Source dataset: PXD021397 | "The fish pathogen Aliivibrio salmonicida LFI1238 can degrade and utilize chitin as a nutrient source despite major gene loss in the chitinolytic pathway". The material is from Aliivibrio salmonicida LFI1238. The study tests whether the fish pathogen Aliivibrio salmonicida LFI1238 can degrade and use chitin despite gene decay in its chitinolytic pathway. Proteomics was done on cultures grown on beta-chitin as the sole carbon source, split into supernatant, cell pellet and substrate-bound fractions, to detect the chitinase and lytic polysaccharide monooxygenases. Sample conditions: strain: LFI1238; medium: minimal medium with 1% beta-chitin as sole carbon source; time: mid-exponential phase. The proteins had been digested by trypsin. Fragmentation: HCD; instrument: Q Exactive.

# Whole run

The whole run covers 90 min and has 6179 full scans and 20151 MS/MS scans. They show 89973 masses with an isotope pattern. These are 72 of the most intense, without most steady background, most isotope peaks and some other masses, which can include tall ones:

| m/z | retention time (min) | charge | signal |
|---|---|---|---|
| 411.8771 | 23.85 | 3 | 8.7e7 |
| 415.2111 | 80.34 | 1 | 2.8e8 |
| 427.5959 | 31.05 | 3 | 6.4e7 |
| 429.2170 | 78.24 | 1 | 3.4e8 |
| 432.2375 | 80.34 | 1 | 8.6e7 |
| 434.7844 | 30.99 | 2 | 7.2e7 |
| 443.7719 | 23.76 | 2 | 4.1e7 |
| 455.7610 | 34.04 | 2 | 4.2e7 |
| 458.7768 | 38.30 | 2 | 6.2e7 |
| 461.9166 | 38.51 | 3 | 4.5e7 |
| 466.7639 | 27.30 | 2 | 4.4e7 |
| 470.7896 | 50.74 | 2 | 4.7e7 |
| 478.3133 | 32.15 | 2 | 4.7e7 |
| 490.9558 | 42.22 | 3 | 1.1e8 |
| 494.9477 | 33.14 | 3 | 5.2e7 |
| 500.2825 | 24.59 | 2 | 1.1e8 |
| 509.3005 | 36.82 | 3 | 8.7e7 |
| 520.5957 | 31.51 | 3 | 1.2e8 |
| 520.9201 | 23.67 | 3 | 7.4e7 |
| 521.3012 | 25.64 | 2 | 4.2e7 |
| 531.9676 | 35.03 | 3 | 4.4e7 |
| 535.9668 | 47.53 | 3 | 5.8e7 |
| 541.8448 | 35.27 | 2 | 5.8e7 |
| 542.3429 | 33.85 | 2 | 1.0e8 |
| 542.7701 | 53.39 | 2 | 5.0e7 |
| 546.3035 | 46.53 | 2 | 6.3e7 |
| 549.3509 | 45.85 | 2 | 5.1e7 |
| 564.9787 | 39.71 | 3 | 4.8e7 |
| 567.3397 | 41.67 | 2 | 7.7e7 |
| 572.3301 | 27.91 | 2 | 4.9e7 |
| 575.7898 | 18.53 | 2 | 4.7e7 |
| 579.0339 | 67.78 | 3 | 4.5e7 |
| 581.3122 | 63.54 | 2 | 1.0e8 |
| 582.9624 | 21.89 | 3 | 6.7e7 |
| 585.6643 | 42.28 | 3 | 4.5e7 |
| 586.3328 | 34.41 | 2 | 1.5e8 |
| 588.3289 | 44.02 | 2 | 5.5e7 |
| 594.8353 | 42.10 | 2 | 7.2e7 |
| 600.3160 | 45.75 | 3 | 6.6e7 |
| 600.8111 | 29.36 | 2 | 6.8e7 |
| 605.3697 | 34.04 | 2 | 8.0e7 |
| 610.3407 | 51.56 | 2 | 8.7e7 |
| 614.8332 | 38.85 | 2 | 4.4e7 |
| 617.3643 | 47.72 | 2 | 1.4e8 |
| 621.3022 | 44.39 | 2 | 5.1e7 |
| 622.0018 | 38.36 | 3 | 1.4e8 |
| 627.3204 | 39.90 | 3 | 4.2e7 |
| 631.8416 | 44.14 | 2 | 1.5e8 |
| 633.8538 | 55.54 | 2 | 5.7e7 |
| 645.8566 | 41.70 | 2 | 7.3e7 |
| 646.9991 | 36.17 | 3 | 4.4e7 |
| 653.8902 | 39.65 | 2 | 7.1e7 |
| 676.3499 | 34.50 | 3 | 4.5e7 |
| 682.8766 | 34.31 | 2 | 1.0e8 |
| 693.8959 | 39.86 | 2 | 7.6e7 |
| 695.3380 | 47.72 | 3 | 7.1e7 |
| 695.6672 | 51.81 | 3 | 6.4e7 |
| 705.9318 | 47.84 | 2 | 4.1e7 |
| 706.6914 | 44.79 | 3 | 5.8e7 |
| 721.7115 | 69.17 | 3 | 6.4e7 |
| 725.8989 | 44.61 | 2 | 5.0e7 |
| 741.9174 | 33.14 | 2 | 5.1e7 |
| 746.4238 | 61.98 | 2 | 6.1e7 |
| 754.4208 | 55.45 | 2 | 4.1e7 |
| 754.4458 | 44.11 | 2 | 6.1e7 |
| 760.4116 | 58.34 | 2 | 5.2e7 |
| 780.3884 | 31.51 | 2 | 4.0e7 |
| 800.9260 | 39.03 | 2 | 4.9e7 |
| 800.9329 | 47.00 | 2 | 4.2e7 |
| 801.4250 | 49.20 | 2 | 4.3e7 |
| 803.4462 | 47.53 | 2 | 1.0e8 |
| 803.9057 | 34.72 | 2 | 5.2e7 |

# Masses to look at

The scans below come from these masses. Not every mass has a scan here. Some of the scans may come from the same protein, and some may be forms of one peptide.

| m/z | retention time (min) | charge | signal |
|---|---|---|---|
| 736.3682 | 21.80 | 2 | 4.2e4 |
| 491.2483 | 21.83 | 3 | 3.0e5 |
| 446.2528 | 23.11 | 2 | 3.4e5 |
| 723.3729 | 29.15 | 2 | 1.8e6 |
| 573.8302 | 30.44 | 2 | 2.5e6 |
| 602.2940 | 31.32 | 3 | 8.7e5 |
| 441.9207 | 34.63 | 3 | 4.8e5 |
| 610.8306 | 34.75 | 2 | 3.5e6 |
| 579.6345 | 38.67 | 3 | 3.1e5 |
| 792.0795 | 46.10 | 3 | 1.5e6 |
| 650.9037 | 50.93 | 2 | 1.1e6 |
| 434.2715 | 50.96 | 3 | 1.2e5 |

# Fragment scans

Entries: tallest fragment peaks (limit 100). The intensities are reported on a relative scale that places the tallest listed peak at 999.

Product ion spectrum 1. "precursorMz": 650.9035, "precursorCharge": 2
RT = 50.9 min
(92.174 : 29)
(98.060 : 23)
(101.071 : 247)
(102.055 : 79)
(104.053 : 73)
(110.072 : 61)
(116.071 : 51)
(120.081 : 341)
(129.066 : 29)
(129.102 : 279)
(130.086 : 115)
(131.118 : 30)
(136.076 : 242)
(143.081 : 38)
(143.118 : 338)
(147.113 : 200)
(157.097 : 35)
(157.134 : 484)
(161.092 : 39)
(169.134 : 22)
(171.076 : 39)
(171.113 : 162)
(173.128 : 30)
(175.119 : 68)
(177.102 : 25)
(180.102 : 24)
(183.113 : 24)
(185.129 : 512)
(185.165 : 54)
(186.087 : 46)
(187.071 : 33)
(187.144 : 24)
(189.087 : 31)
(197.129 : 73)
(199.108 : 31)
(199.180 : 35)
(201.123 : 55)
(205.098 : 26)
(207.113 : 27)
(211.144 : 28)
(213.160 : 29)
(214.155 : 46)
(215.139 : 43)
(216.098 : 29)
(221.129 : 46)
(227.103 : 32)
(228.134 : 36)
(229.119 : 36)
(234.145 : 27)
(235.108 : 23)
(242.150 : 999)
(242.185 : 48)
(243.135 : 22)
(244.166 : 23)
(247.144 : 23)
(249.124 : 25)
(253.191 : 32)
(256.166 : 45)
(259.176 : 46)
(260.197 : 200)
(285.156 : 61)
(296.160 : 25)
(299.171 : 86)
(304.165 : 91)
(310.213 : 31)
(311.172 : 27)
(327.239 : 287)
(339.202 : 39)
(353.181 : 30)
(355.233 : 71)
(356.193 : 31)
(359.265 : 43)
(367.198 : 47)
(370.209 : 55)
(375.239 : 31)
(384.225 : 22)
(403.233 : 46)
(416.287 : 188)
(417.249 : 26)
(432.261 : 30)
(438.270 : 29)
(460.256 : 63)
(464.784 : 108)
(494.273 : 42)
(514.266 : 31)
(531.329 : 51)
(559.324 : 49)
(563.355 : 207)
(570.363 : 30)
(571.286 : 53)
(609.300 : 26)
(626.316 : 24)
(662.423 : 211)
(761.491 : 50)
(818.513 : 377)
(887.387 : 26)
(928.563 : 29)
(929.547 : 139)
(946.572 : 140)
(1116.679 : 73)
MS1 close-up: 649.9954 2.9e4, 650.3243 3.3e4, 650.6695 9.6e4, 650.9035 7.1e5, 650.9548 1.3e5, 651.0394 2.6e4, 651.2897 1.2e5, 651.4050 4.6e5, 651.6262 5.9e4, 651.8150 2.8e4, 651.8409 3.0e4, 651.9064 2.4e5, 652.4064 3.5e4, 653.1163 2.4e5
Peptide: LAGLQGVVFGVLK
Reliability: near certain, 99%
Other possibilities: none
Ion assignments:
immonium Q 101.071
immonium F 120.081
AG internal 129.066
y1-H2O 129.102
y1-NH3 130.086
GL-CO internal 143.118
y1 147.113
GV internal 157.097
a2 157.134
GL internal 171.113
FG-CO internal 177.102
b2 185.129
VL-CO internal 185.165
QG internal 186.087
FG internal 205.098
VL internal 213.160
a3 214.155
b3 242.150
y2-H2O 242.185
VF internal 247.144
GVV internal 256.166
y2 260.197
QGV internal 285.156
GLQ internal 299.171
VFG internal 304.165
a4 327.239
b4 355.233
GLQG internal 356.193
y3 359.265
AGLQ internal 370.209
QGVV internal 384.225
GVVF internal 403.233
y4 416.287
FGVL internal 417.249
y5 563.355
y6 662.423
y7 761.491
y8 818.513
y9-NH3 929.547
y9 946.572
y11 1116.679

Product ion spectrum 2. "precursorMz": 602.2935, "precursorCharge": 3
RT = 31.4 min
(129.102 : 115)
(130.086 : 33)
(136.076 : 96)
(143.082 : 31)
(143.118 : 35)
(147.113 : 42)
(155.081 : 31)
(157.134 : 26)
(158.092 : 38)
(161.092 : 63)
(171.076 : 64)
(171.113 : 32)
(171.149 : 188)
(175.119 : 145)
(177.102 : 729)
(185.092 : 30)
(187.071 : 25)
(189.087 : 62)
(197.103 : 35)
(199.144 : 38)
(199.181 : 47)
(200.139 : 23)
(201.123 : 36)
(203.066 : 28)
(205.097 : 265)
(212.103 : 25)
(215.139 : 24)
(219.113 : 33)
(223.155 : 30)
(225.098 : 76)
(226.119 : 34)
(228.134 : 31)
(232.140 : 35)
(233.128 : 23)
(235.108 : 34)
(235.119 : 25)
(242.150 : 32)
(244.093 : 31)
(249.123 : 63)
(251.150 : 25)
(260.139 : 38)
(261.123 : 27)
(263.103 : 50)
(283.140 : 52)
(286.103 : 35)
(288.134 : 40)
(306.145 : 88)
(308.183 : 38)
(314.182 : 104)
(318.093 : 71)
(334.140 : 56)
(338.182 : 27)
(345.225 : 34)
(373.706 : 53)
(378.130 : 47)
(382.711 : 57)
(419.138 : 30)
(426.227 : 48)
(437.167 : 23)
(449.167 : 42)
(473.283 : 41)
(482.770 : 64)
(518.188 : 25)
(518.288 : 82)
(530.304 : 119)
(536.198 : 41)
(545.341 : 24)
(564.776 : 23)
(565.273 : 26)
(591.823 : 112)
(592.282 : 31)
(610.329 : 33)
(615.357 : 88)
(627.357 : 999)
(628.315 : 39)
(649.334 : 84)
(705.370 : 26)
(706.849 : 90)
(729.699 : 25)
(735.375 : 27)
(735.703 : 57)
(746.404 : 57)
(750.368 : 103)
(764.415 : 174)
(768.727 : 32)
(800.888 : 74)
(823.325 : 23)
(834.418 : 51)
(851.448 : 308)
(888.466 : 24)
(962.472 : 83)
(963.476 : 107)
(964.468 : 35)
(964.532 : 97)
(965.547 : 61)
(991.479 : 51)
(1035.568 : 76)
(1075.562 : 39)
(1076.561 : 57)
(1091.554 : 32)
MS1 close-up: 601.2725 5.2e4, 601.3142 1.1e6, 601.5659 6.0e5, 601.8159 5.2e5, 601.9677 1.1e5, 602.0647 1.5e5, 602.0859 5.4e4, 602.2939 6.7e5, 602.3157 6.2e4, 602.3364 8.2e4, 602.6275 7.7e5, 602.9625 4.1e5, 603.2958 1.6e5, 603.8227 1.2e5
Peptide: GFTSDDFALSHPGGALGR
Reliability: near certain, 99%
Other possibilities: none
Ion assignments:
LG-CO internal 143.118
PG internal 155.081
y1-NH3 158.092
TS-CO internal 161.092
TS-H2O internal 171.076
LG internal 171.113
y1 175.119
a2 177.102
TS internal 189.087
SH-CO internal 197.103
LS internal 201.123
SD internal 203.066
b2 205.097
PGG internal 212.103
FA internal 219.113
SH internal 225.098
y2 232.140
DF-CO internal 235.108
HP internal 235.119
GAL internal 242.150
FT internal 249.123
DF internal 263.103
PGGA internal 283.140
b3-H2O 288.134
b3 306.145
y7²⁺ 314.182
SDD internal 318.093
DFA internal 334.140
LSH internal 338.182
y3 345.225
DDF internal 378.130
y8²⁺ 382.711
TSDD internal 419.138
y9²⁺ 426.227
DDFA internal 449.167
y5 473.283
y10²⁺ 482.770
y11²⁺ 518.288
y6 530.304
y12²⁺ 591.823
y7-NH3 610.329
y7 627.357
y13²⁺ 649.334
y14²⁺ 706.849
y15²⁺ 750.368
y8 764.415
y16²⁺ 800.888
b8-H2O 823.325
y9-NH3 834.418
y9 851.448
y10 964.532
y11 1035.568

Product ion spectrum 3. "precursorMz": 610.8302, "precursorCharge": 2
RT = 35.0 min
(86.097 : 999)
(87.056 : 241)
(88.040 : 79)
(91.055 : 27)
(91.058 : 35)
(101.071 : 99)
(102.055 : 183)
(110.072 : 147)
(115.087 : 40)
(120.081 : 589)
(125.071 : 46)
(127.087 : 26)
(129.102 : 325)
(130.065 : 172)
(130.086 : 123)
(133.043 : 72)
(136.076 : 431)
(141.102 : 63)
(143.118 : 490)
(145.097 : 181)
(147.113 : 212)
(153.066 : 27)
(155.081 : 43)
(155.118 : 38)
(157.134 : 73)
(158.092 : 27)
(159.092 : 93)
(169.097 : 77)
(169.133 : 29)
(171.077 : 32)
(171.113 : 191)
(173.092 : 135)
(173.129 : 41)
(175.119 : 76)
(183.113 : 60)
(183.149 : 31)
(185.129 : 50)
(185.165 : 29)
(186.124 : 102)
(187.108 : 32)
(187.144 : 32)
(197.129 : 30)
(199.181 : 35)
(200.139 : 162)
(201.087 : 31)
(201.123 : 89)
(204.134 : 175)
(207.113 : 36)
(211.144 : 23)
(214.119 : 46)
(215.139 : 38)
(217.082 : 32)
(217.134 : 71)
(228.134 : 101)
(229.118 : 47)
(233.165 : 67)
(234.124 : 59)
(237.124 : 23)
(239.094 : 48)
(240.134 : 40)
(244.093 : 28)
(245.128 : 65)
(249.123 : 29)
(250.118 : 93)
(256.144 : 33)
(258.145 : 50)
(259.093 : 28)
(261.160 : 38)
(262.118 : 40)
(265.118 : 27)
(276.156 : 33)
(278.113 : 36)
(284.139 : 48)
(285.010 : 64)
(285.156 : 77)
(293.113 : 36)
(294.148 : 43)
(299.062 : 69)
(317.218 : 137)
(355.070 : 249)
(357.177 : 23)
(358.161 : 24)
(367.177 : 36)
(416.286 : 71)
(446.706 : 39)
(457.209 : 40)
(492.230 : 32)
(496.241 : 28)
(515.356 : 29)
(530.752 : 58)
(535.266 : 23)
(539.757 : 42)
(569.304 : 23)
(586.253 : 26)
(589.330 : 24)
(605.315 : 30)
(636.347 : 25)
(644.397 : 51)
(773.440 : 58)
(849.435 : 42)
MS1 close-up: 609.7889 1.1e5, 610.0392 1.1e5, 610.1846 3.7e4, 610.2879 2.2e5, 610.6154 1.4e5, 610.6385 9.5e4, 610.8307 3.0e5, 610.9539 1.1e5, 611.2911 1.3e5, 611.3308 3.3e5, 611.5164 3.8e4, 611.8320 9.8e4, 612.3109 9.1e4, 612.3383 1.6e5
Peptide: GLNYEEVVLGK
Reliability: near certain, 99%
Other possibilities: none
Ion assignments:
immonium L/I 86.097
immonium N 87.056
immonium E 102.055
y1-H2O 129.102
y1-NH3 130.086
immonium Y 136.076
a2 143.118
y1 147.113
b2 171.113
y2-H2O 186.124
y2-NH3 187.108
y2 204.134
b3 285.156
y3 317.218
EEV internal 358.161
y4 416.286
y5 515.356
y6 644.397
y7 773.440

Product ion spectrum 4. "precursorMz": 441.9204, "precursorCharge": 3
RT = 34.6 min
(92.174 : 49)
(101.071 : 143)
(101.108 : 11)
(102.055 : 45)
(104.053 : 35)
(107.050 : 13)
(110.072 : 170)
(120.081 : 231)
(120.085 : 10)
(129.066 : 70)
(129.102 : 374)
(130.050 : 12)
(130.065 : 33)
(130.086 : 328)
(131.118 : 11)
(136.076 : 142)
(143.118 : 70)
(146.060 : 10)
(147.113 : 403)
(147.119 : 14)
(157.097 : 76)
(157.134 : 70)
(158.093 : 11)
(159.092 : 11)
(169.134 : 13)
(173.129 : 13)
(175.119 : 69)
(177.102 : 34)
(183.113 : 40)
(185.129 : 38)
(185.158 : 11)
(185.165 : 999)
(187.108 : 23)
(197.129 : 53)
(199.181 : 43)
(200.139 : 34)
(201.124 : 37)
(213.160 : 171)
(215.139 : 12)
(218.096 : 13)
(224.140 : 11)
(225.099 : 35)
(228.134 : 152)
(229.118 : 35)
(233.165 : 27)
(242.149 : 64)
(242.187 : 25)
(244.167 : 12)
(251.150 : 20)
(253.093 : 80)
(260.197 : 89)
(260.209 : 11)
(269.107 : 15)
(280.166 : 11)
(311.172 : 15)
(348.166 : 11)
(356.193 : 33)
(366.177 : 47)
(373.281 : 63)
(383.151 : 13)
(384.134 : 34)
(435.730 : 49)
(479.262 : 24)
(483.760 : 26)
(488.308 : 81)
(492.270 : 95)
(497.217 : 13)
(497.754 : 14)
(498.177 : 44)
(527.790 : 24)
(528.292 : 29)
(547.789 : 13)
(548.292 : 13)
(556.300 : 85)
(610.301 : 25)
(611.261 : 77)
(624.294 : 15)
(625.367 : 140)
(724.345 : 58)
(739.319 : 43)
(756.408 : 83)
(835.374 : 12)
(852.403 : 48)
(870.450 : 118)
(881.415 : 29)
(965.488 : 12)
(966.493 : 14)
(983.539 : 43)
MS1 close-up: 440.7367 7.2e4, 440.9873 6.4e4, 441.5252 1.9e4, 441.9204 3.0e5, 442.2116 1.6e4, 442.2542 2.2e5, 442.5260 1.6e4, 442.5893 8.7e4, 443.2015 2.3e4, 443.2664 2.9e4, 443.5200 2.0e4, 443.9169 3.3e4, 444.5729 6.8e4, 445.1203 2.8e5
Peptide: LVGALNMHDLLK
Reliability: near certain, 99%
Other possibilities: none
Ion assignments:
GA-CO internal 101.071
immonium K 101.108
immonium M 104.053
immonium H 110.072
GA internal 129.066
y1-H2O 129.102
y1-NH3 130.086
y1 147.113
VG internal 157.097
AL-CO internal 157.134
AL internal 185.129
a2 185.165
LN-CO internal 200.139
DL-CO internal 201.124
b2 213.160
HD-CO internal 225.099
LN internal 228.134
DL internal 229.118
GAL internal 242.149
a3 242.187
HD internal 253.093
y2 260.197
MH internal 269.107
GALN internal 356.193
HDL internal 366.177
y3 373.281
NMH internal 383.151
MHD internal 384.134
y7²⁺ 435.730
HDLL internal 479.262
y8-NH3²⁺ 483.760
y4 488.308
y8²⁺ 492.270
MHDL internal 497.217
NMHD internal 498.177
y9²⁺ 527.790
y9²⁺ iso1 528.292
y10-NH3²⁺ 547.789
y10-NH3²⁺ iso1 548.292
y10²⁺ 556.300
y5 625.367
y6 756.408
y7 870.450
y8 983.539

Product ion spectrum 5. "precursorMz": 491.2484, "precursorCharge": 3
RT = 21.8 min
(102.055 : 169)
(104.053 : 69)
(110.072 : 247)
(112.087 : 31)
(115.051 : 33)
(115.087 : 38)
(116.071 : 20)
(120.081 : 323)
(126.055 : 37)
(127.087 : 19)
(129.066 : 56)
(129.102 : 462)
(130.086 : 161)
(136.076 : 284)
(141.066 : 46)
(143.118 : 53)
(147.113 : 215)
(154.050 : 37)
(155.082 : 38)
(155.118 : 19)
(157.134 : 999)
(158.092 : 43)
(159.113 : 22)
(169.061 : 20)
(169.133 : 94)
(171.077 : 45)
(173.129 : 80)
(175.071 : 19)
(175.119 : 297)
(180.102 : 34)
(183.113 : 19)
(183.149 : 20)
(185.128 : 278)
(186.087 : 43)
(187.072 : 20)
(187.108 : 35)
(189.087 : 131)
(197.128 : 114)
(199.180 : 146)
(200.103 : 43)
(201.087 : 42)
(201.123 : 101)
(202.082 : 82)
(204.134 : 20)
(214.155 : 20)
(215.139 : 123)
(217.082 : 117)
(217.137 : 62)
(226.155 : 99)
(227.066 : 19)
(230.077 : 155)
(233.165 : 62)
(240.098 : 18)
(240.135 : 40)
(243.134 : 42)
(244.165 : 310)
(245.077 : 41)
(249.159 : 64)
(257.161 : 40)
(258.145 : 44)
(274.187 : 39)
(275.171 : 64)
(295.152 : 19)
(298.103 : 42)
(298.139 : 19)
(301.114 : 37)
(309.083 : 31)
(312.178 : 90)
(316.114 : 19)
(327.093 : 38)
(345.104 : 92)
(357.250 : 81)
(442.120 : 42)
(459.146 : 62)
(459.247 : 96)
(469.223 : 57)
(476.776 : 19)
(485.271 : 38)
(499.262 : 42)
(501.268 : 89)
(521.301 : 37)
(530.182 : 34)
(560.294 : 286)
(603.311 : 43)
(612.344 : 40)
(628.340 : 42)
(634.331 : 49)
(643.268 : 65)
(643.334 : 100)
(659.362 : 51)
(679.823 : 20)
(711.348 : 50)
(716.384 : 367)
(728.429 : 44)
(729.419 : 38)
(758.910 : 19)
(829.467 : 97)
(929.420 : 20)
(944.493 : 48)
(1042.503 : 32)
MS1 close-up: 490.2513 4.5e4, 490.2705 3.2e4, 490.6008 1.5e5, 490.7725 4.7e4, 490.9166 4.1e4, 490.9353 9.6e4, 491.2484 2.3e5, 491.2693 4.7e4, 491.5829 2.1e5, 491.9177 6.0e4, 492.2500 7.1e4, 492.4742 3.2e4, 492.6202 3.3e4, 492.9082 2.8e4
Peptide: IANDNDLGVTFHR
Reliability: near certain, 99%
Other possibilities: none
Ion assignments:
immonium H 110.072
immonium R-NH3 112.087
immonium F 120.081
a2 157.134
y1-NH3 158.092
y1 175.119
b2 185.128
GVT-H2O internal 240.135
GVT internal 258.145
y2-NH3 295.152
AND internal 301.114
y2 312.178
DND internal 345.104
NDND internal 459.146
y3 459.247
y4 560.294
b6 643.268
y5 659.362
y12²⁺ 679.823
y6 716.384
y7 829.467
y8 944.493

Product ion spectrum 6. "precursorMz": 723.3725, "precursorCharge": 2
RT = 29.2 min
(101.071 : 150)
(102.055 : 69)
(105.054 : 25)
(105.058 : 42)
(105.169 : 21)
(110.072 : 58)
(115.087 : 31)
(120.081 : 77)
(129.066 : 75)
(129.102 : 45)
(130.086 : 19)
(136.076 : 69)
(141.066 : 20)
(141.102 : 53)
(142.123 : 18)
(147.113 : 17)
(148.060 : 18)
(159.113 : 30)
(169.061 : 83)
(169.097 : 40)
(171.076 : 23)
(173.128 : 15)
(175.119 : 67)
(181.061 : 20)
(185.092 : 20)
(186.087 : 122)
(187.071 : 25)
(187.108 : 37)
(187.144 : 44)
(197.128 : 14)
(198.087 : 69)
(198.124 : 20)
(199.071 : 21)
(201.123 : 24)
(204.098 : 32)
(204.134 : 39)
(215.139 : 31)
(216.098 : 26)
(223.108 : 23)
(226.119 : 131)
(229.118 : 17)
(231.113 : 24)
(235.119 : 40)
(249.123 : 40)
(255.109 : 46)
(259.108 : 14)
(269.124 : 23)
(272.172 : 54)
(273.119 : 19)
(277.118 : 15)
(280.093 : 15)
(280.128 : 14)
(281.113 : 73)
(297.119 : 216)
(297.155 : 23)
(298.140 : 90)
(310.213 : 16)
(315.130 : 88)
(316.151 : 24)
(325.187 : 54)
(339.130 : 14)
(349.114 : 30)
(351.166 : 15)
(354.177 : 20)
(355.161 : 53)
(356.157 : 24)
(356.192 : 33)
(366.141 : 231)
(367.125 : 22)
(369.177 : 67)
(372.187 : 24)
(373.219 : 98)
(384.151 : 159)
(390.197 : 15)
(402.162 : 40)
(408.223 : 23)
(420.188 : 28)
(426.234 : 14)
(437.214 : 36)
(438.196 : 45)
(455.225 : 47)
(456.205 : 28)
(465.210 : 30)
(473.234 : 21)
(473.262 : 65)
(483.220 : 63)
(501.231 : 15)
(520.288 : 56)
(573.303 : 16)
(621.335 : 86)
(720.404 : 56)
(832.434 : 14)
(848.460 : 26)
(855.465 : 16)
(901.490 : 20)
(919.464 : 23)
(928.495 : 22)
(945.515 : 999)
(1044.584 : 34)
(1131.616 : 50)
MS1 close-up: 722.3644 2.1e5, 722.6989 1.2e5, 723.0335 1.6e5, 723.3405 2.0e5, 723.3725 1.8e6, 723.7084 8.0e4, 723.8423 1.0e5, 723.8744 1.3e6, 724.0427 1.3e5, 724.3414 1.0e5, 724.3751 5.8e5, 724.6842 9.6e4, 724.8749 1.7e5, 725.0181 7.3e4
Peptide: EGQSVPQVTFPTR
Reliability: near certain, 99%
Other possibilities: none
Ion assignments:
immonium Q 101.071
a1 102.055
immonium F 120.081
SV-CO internal 159.113
b2-H2O 169.061
SV-H2O internal 169.097
VT-CO internal 173.128
y1 175.119
GQ internal 186.087
b2 187.071
SV internal 187.108
VP internal 197.128
QS-H2O internal 198.087
PQ-CO internal 198.124
VT internal 201.123
QS internal 216.098
PQ internal 226.119
TF-H2O internal 231.113
TF internal 249.123
GQS-H2O internal 255.109
GQS internal 273.119
b3-H2O 297.119
b3 315.130
VPQ internal 325.187
y3-NH3 356.192
GQSV internal 372.187
y3 373.219
b4-H2O 384.151
b4 402.162
PQVT internal 426.234
a5 473.234
y8²⁺ 473.262
b5-H2O 483.220
b5 501.231
y4 520.288
PQVTF internal 573.303
y5 621.335
y6 720.404
y7 848.460
y8-NH3 928.495
y8 945.515
y9 1044.584
y10 1131.616

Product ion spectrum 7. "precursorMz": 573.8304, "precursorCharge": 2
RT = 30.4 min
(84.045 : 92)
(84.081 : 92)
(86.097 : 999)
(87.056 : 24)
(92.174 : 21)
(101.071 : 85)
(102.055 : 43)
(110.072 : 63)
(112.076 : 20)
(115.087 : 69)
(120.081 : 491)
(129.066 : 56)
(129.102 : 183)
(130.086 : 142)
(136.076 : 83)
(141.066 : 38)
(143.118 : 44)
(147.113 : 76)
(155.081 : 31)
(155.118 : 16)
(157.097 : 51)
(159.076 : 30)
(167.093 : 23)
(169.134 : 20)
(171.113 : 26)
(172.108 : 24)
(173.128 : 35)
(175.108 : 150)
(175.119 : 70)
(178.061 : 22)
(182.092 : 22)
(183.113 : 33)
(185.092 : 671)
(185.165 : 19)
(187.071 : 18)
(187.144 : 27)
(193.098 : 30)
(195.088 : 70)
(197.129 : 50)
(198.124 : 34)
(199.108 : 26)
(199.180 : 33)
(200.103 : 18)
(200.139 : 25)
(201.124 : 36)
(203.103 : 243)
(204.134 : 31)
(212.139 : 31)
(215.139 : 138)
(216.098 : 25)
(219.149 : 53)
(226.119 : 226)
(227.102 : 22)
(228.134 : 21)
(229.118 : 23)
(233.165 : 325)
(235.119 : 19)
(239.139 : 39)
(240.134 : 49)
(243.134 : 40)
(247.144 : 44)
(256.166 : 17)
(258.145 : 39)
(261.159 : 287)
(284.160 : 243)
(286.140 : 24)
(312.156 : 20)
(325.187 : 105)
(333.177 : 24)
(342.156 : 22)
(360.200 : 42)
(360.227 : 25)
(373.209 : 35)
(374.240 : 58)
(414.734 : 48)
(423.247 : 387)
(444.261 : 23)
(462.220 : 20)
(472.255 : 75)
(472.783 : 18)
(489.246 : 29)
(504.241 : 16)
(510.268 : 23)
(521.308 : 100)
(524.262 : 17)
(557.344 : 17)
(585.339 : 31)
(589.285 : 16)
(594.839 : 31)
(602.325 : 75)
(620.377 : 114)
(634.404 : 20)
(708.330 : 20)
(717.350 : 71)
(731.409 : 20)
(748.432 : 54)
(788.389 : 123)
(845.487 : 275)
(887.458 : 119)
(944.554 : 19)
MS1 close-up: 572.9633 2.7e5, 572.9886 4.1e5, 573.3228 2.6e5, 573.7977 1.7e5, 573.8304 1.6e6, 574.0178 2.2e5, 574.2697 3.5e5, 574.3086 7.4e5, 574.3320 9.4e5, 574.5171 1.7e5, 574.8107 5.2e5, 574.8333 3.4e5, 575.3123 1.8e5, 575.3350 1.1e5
Peptide: TTVPQVFIGGK
Reliability: near certain, 99%
Other possibilities: none
Ion assignments:
immonium Q-NH3 84.045
immonium K-NH3 84.081
immonium L/I 86.097
immonium Q 101.071
immonium F 120.081
y1-H2O 129.102
y1-NH3 130.086
IG-CO internal 143.118
y1 147.113
VP-CO internal 169.134
IG internal 171.113
TV-CO internal 173.128
a2 175.108
TV-H2O internal 183.113
b2-H2O 185.092
VP internal 197.129
PQ-CO internal 198.124
QV-CO internal 200.139
TV internal 201.124
b2 203.103
y2 204.134
VF-CO internal 219.149
PQ internal 226.119
QV internal 228.134
VF internal 247.144
y3 261.159
b3-H2O 284.160
VPQ internal 325.187
VFI internal 360.227
y4 374.240
y8-NH3²⁺ 414.734
y8²⁺ 423.247
PQVF internal 472.255
y9²⁺ 472.783
y5 521.308
PQVFI internal 585.339
y6 620.377
y7-NH3 731.409
y7 748.432
y8 845.487
y9 944.554

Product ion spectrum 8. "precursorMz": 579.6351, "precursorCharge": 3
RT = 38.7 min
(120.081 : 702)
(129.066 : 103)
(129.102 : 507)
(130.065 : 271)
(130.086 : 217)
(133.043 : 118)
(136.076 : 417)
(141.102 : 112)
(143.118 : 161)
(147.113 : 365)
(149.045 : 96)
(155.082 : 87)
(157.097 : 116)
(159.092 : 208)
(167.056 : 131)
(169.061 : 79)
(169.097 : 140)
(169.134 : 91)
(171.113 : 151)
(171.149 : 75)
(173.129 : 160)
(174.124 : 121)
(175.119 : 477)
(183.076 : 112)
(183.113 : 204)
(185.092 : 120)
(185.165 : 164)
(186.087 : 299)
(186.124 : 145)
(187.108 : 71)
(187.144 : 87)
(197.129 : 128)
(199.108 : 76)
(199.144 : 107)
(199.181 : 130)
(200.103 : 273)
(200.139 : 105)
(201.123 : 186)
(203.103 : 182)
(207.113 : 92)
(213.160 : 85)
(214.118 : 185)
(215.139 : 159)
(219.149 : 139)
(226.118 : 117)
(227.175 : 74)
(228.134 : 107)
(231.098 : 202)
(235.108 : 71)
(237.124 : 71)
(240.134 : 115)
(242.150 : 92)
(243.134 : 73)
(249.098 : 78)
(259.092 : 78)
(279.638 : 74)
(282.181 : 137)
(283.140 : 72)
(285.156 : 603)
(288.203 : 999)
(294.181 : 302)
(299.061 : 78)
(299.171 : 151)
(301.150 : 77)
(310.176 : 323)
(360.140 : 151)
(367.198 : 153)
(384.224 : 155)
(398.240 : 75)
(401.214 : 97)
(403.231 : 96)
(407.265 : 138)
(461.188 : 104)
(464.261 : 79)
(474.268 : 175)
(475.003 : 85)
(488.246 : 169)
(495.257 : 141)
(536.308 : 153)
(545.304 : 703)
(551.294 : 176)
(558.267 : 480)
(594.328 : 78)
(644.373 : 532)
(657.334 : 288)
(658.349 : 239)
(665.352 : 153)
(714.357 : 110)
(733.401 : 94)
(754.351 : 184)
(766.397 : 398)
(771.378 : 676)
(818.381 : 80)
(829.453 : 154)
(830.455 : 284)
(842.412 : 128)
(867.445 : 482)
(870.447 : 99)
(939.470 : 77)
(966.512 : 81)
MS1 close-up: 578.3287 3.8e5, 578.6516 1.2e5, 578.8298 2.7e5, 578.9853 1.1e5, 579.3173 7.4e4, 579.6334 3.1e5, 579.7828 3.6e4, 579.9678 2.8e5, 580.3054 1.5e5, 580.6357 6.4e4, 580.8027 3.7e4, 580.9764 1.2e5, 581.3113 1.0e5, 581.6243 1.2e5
Peptide: KGDAWVNVTTEELFK
Reliability: near certain, 99%
Other possibilities: none
Ion assignments:
immonium F 120.081
y1-H2O 129.102
y1-NH3 130.086
y1 147.113
immonium W 159.092
b2-NH3 169.097
b2 186.124
b5²⁺ 279.638
b3-H2O 283.140
y2 294.181
b3 301.150
TEE internal 360.140
y3 407.265
TTEE internal 461.188
y4 536.308
b5 558.267
b6 657.334
y5 665.352
b7-NH3 754.351
y6 766.397
b7 771.378
y7 867.445
b8 870.447
y8 966.512

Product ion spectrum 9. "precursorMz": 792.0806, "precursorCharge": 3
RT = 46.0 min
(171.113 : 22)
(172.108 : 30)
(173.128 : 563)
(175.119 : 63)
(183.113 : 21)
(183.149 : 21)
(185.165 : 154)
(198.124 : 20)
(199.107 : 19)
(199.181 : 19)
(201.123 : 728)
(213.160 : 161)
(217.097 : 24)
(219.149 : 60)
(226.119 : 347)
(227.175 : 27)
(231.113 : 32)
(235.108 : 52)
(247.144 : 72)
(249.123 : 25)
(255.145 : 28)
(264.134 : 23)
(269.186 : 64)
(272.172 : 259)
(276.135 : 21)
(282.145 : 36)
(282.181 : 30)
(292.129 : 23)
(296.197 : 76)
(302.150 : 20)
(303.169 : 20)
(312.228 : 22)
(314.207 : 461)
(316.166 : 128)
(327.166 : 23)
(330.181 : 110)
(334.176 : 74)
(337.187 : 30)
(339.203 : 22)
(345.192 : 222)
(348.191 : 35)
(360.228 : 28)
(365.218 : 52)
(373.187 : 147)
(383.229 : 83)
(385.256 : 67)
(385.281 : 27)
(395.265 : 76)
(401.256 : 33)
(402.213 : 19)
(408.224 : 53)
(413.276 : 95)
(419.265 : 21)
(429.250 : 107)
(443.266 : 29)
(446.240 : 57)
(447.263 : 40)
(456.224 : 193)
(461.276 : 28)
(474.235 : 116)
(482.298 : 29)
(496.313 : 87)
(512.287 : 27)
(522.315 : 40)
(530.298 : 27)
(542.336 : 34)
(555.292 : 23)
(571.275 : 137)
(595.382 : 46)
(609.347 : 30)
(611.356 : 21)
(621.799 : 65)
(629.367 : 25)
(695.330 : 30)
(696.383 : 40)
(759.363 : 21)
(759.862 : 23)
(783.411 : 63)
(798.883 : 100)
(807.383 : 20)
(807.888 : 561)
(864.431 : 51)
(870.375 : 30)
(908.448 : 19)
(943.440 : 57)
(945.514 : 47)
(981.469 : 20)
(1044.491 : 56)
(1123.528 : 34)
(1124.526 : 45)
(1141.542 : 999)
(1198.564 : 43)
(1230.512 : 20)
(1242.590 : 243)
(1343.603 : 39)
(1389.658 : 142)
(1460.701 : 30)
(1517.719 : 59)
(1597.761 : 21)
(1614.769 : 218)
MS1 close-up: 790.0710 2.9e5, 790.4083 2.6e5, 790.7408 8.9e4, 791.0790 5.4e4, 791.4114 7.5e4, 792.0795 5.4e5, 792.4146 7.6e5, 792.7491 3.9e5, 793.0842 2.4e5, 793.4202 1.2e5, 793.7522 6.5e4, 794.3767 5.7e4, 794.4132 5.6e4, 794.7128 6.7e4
Peptide: TVIVFSLPGAFTPTC[Carbamidomethyl]SSSHLPR
Reliability: near certain, 99%
Other possibilities: none
Ion assignments:
TP-CO internal 171.113
a2 173.128
y1 175.119
b2-H2O 183.113
VI-CO internal 185.165
TP internal 199.107
b2 201.123
VI internal 213.160
FS-H2O internal 217.097
VF-CO internal 219.149
PGA internal 226.119
FT-H2O internal 231.113
FS internal 235.108
VF internal 247.144
FT internal 249.123
y2-NH3 255.145
y2 272.172
GAF internal 276.135
b3-H2O 296.197
VIV internal 312.228
b3 314.207
VFS-H2O internal 316.166
FSL-H2O internal 330.181
VFS internal 334.176
LPGA internal 339.203
FSL internal 348.191
IVF internal 360.228
PGAF internal 373.187
y3 385.256
a4 385.281
b4-H2O 395.265
b4 413.276
IVFS internal 447.263
PGAFT internal 474.235
y4 522.315
b5-H2O 542.336
y10²⁺ 571.275
y5 609.347
y11²⁺ 621.799
b6-H2O 629.367
y12²⁺ 695.330
y6 696.383
y14²⁺ 759.363
y14²⁺ iso1 759.862
y7 783.411
y15-H2O²⁺ 798.883
y15²⁺ 807.888
y16²⁺ 864.431
y8 943.440
y9 1044.491
y10-H2O 1123.528
y10-H2O iso1 1124.526
y10 1141.542
y11 1242.590
y12 1389.658
y13 1460.701
y14 1517.719
y15 1614.769

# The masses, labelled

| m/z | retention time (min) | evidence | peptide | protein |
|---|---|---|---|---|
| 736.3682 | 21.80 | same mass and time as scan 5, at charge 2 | IANDNDLGVTFHR | cutC |
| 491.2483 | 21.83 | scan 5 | IANDNDLGVTFHR | cutC |
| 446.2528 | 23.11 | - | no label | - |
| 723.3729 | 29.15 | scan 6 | EGQSVPQVTFPTR | Hybrid peroxiredoxin (Thioredoxin reductase) (B6EM34) |
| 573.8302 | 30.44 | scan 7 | TTVPQVFIGGK | Hybrid peroxiredoxin (Thioredoxin reductase) (B6EM34) |
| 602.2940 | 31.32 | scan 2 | GFTSDDFALSHPGGALGR | kdsD |
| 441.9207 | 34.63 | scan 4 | LVGALNMHDLLK | kdsD |
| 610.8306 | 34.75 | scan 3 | GLNYEEVVLGK | Hybrid peroxiredoxin (Thioredoxin reductase) (B6EM34) |
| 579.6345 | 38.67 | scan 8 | KGDAWVNVTTEELFK | Hybrid peroxiredoxin (Thioredoxin reductase) (B6EM34) |
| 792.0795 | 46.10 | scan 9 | TVIVFSLPGAFTPTC[Carbamidomethyl]SSSHLPR | Hybrid peroxiredoxin (Thioredoxin reductase) (B6EM34) |
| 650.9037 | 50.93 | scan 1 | LAGLQGVVFGVLK | cutC |
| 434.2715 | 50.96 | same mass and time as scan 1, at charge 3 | LAGLQGVVFGVLK | cutC |

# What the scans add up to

- Scans 1 and 5: 2 peptides of PF03932 family protein CutC (cutC, B6EK72). These scans cover residues 85-97 and 113-125 of its 247 residues.
- Scans 2 and 4: 2 peptides of Arabinose 5-phosphate isomerase (kdsD, B6EMA7). These scans cover residues 178-195 and 309-320 of its 324 residues.
- Scans 3, 6, 7, 8 and 9: 5 peptides of Hybrid peroxiredoxin (Thioredoxin reductase) (VSAL_I2713, B6EM34). These scans cover residues 6-33, 36-57, 195-205 and 219-229 of its 242 residues.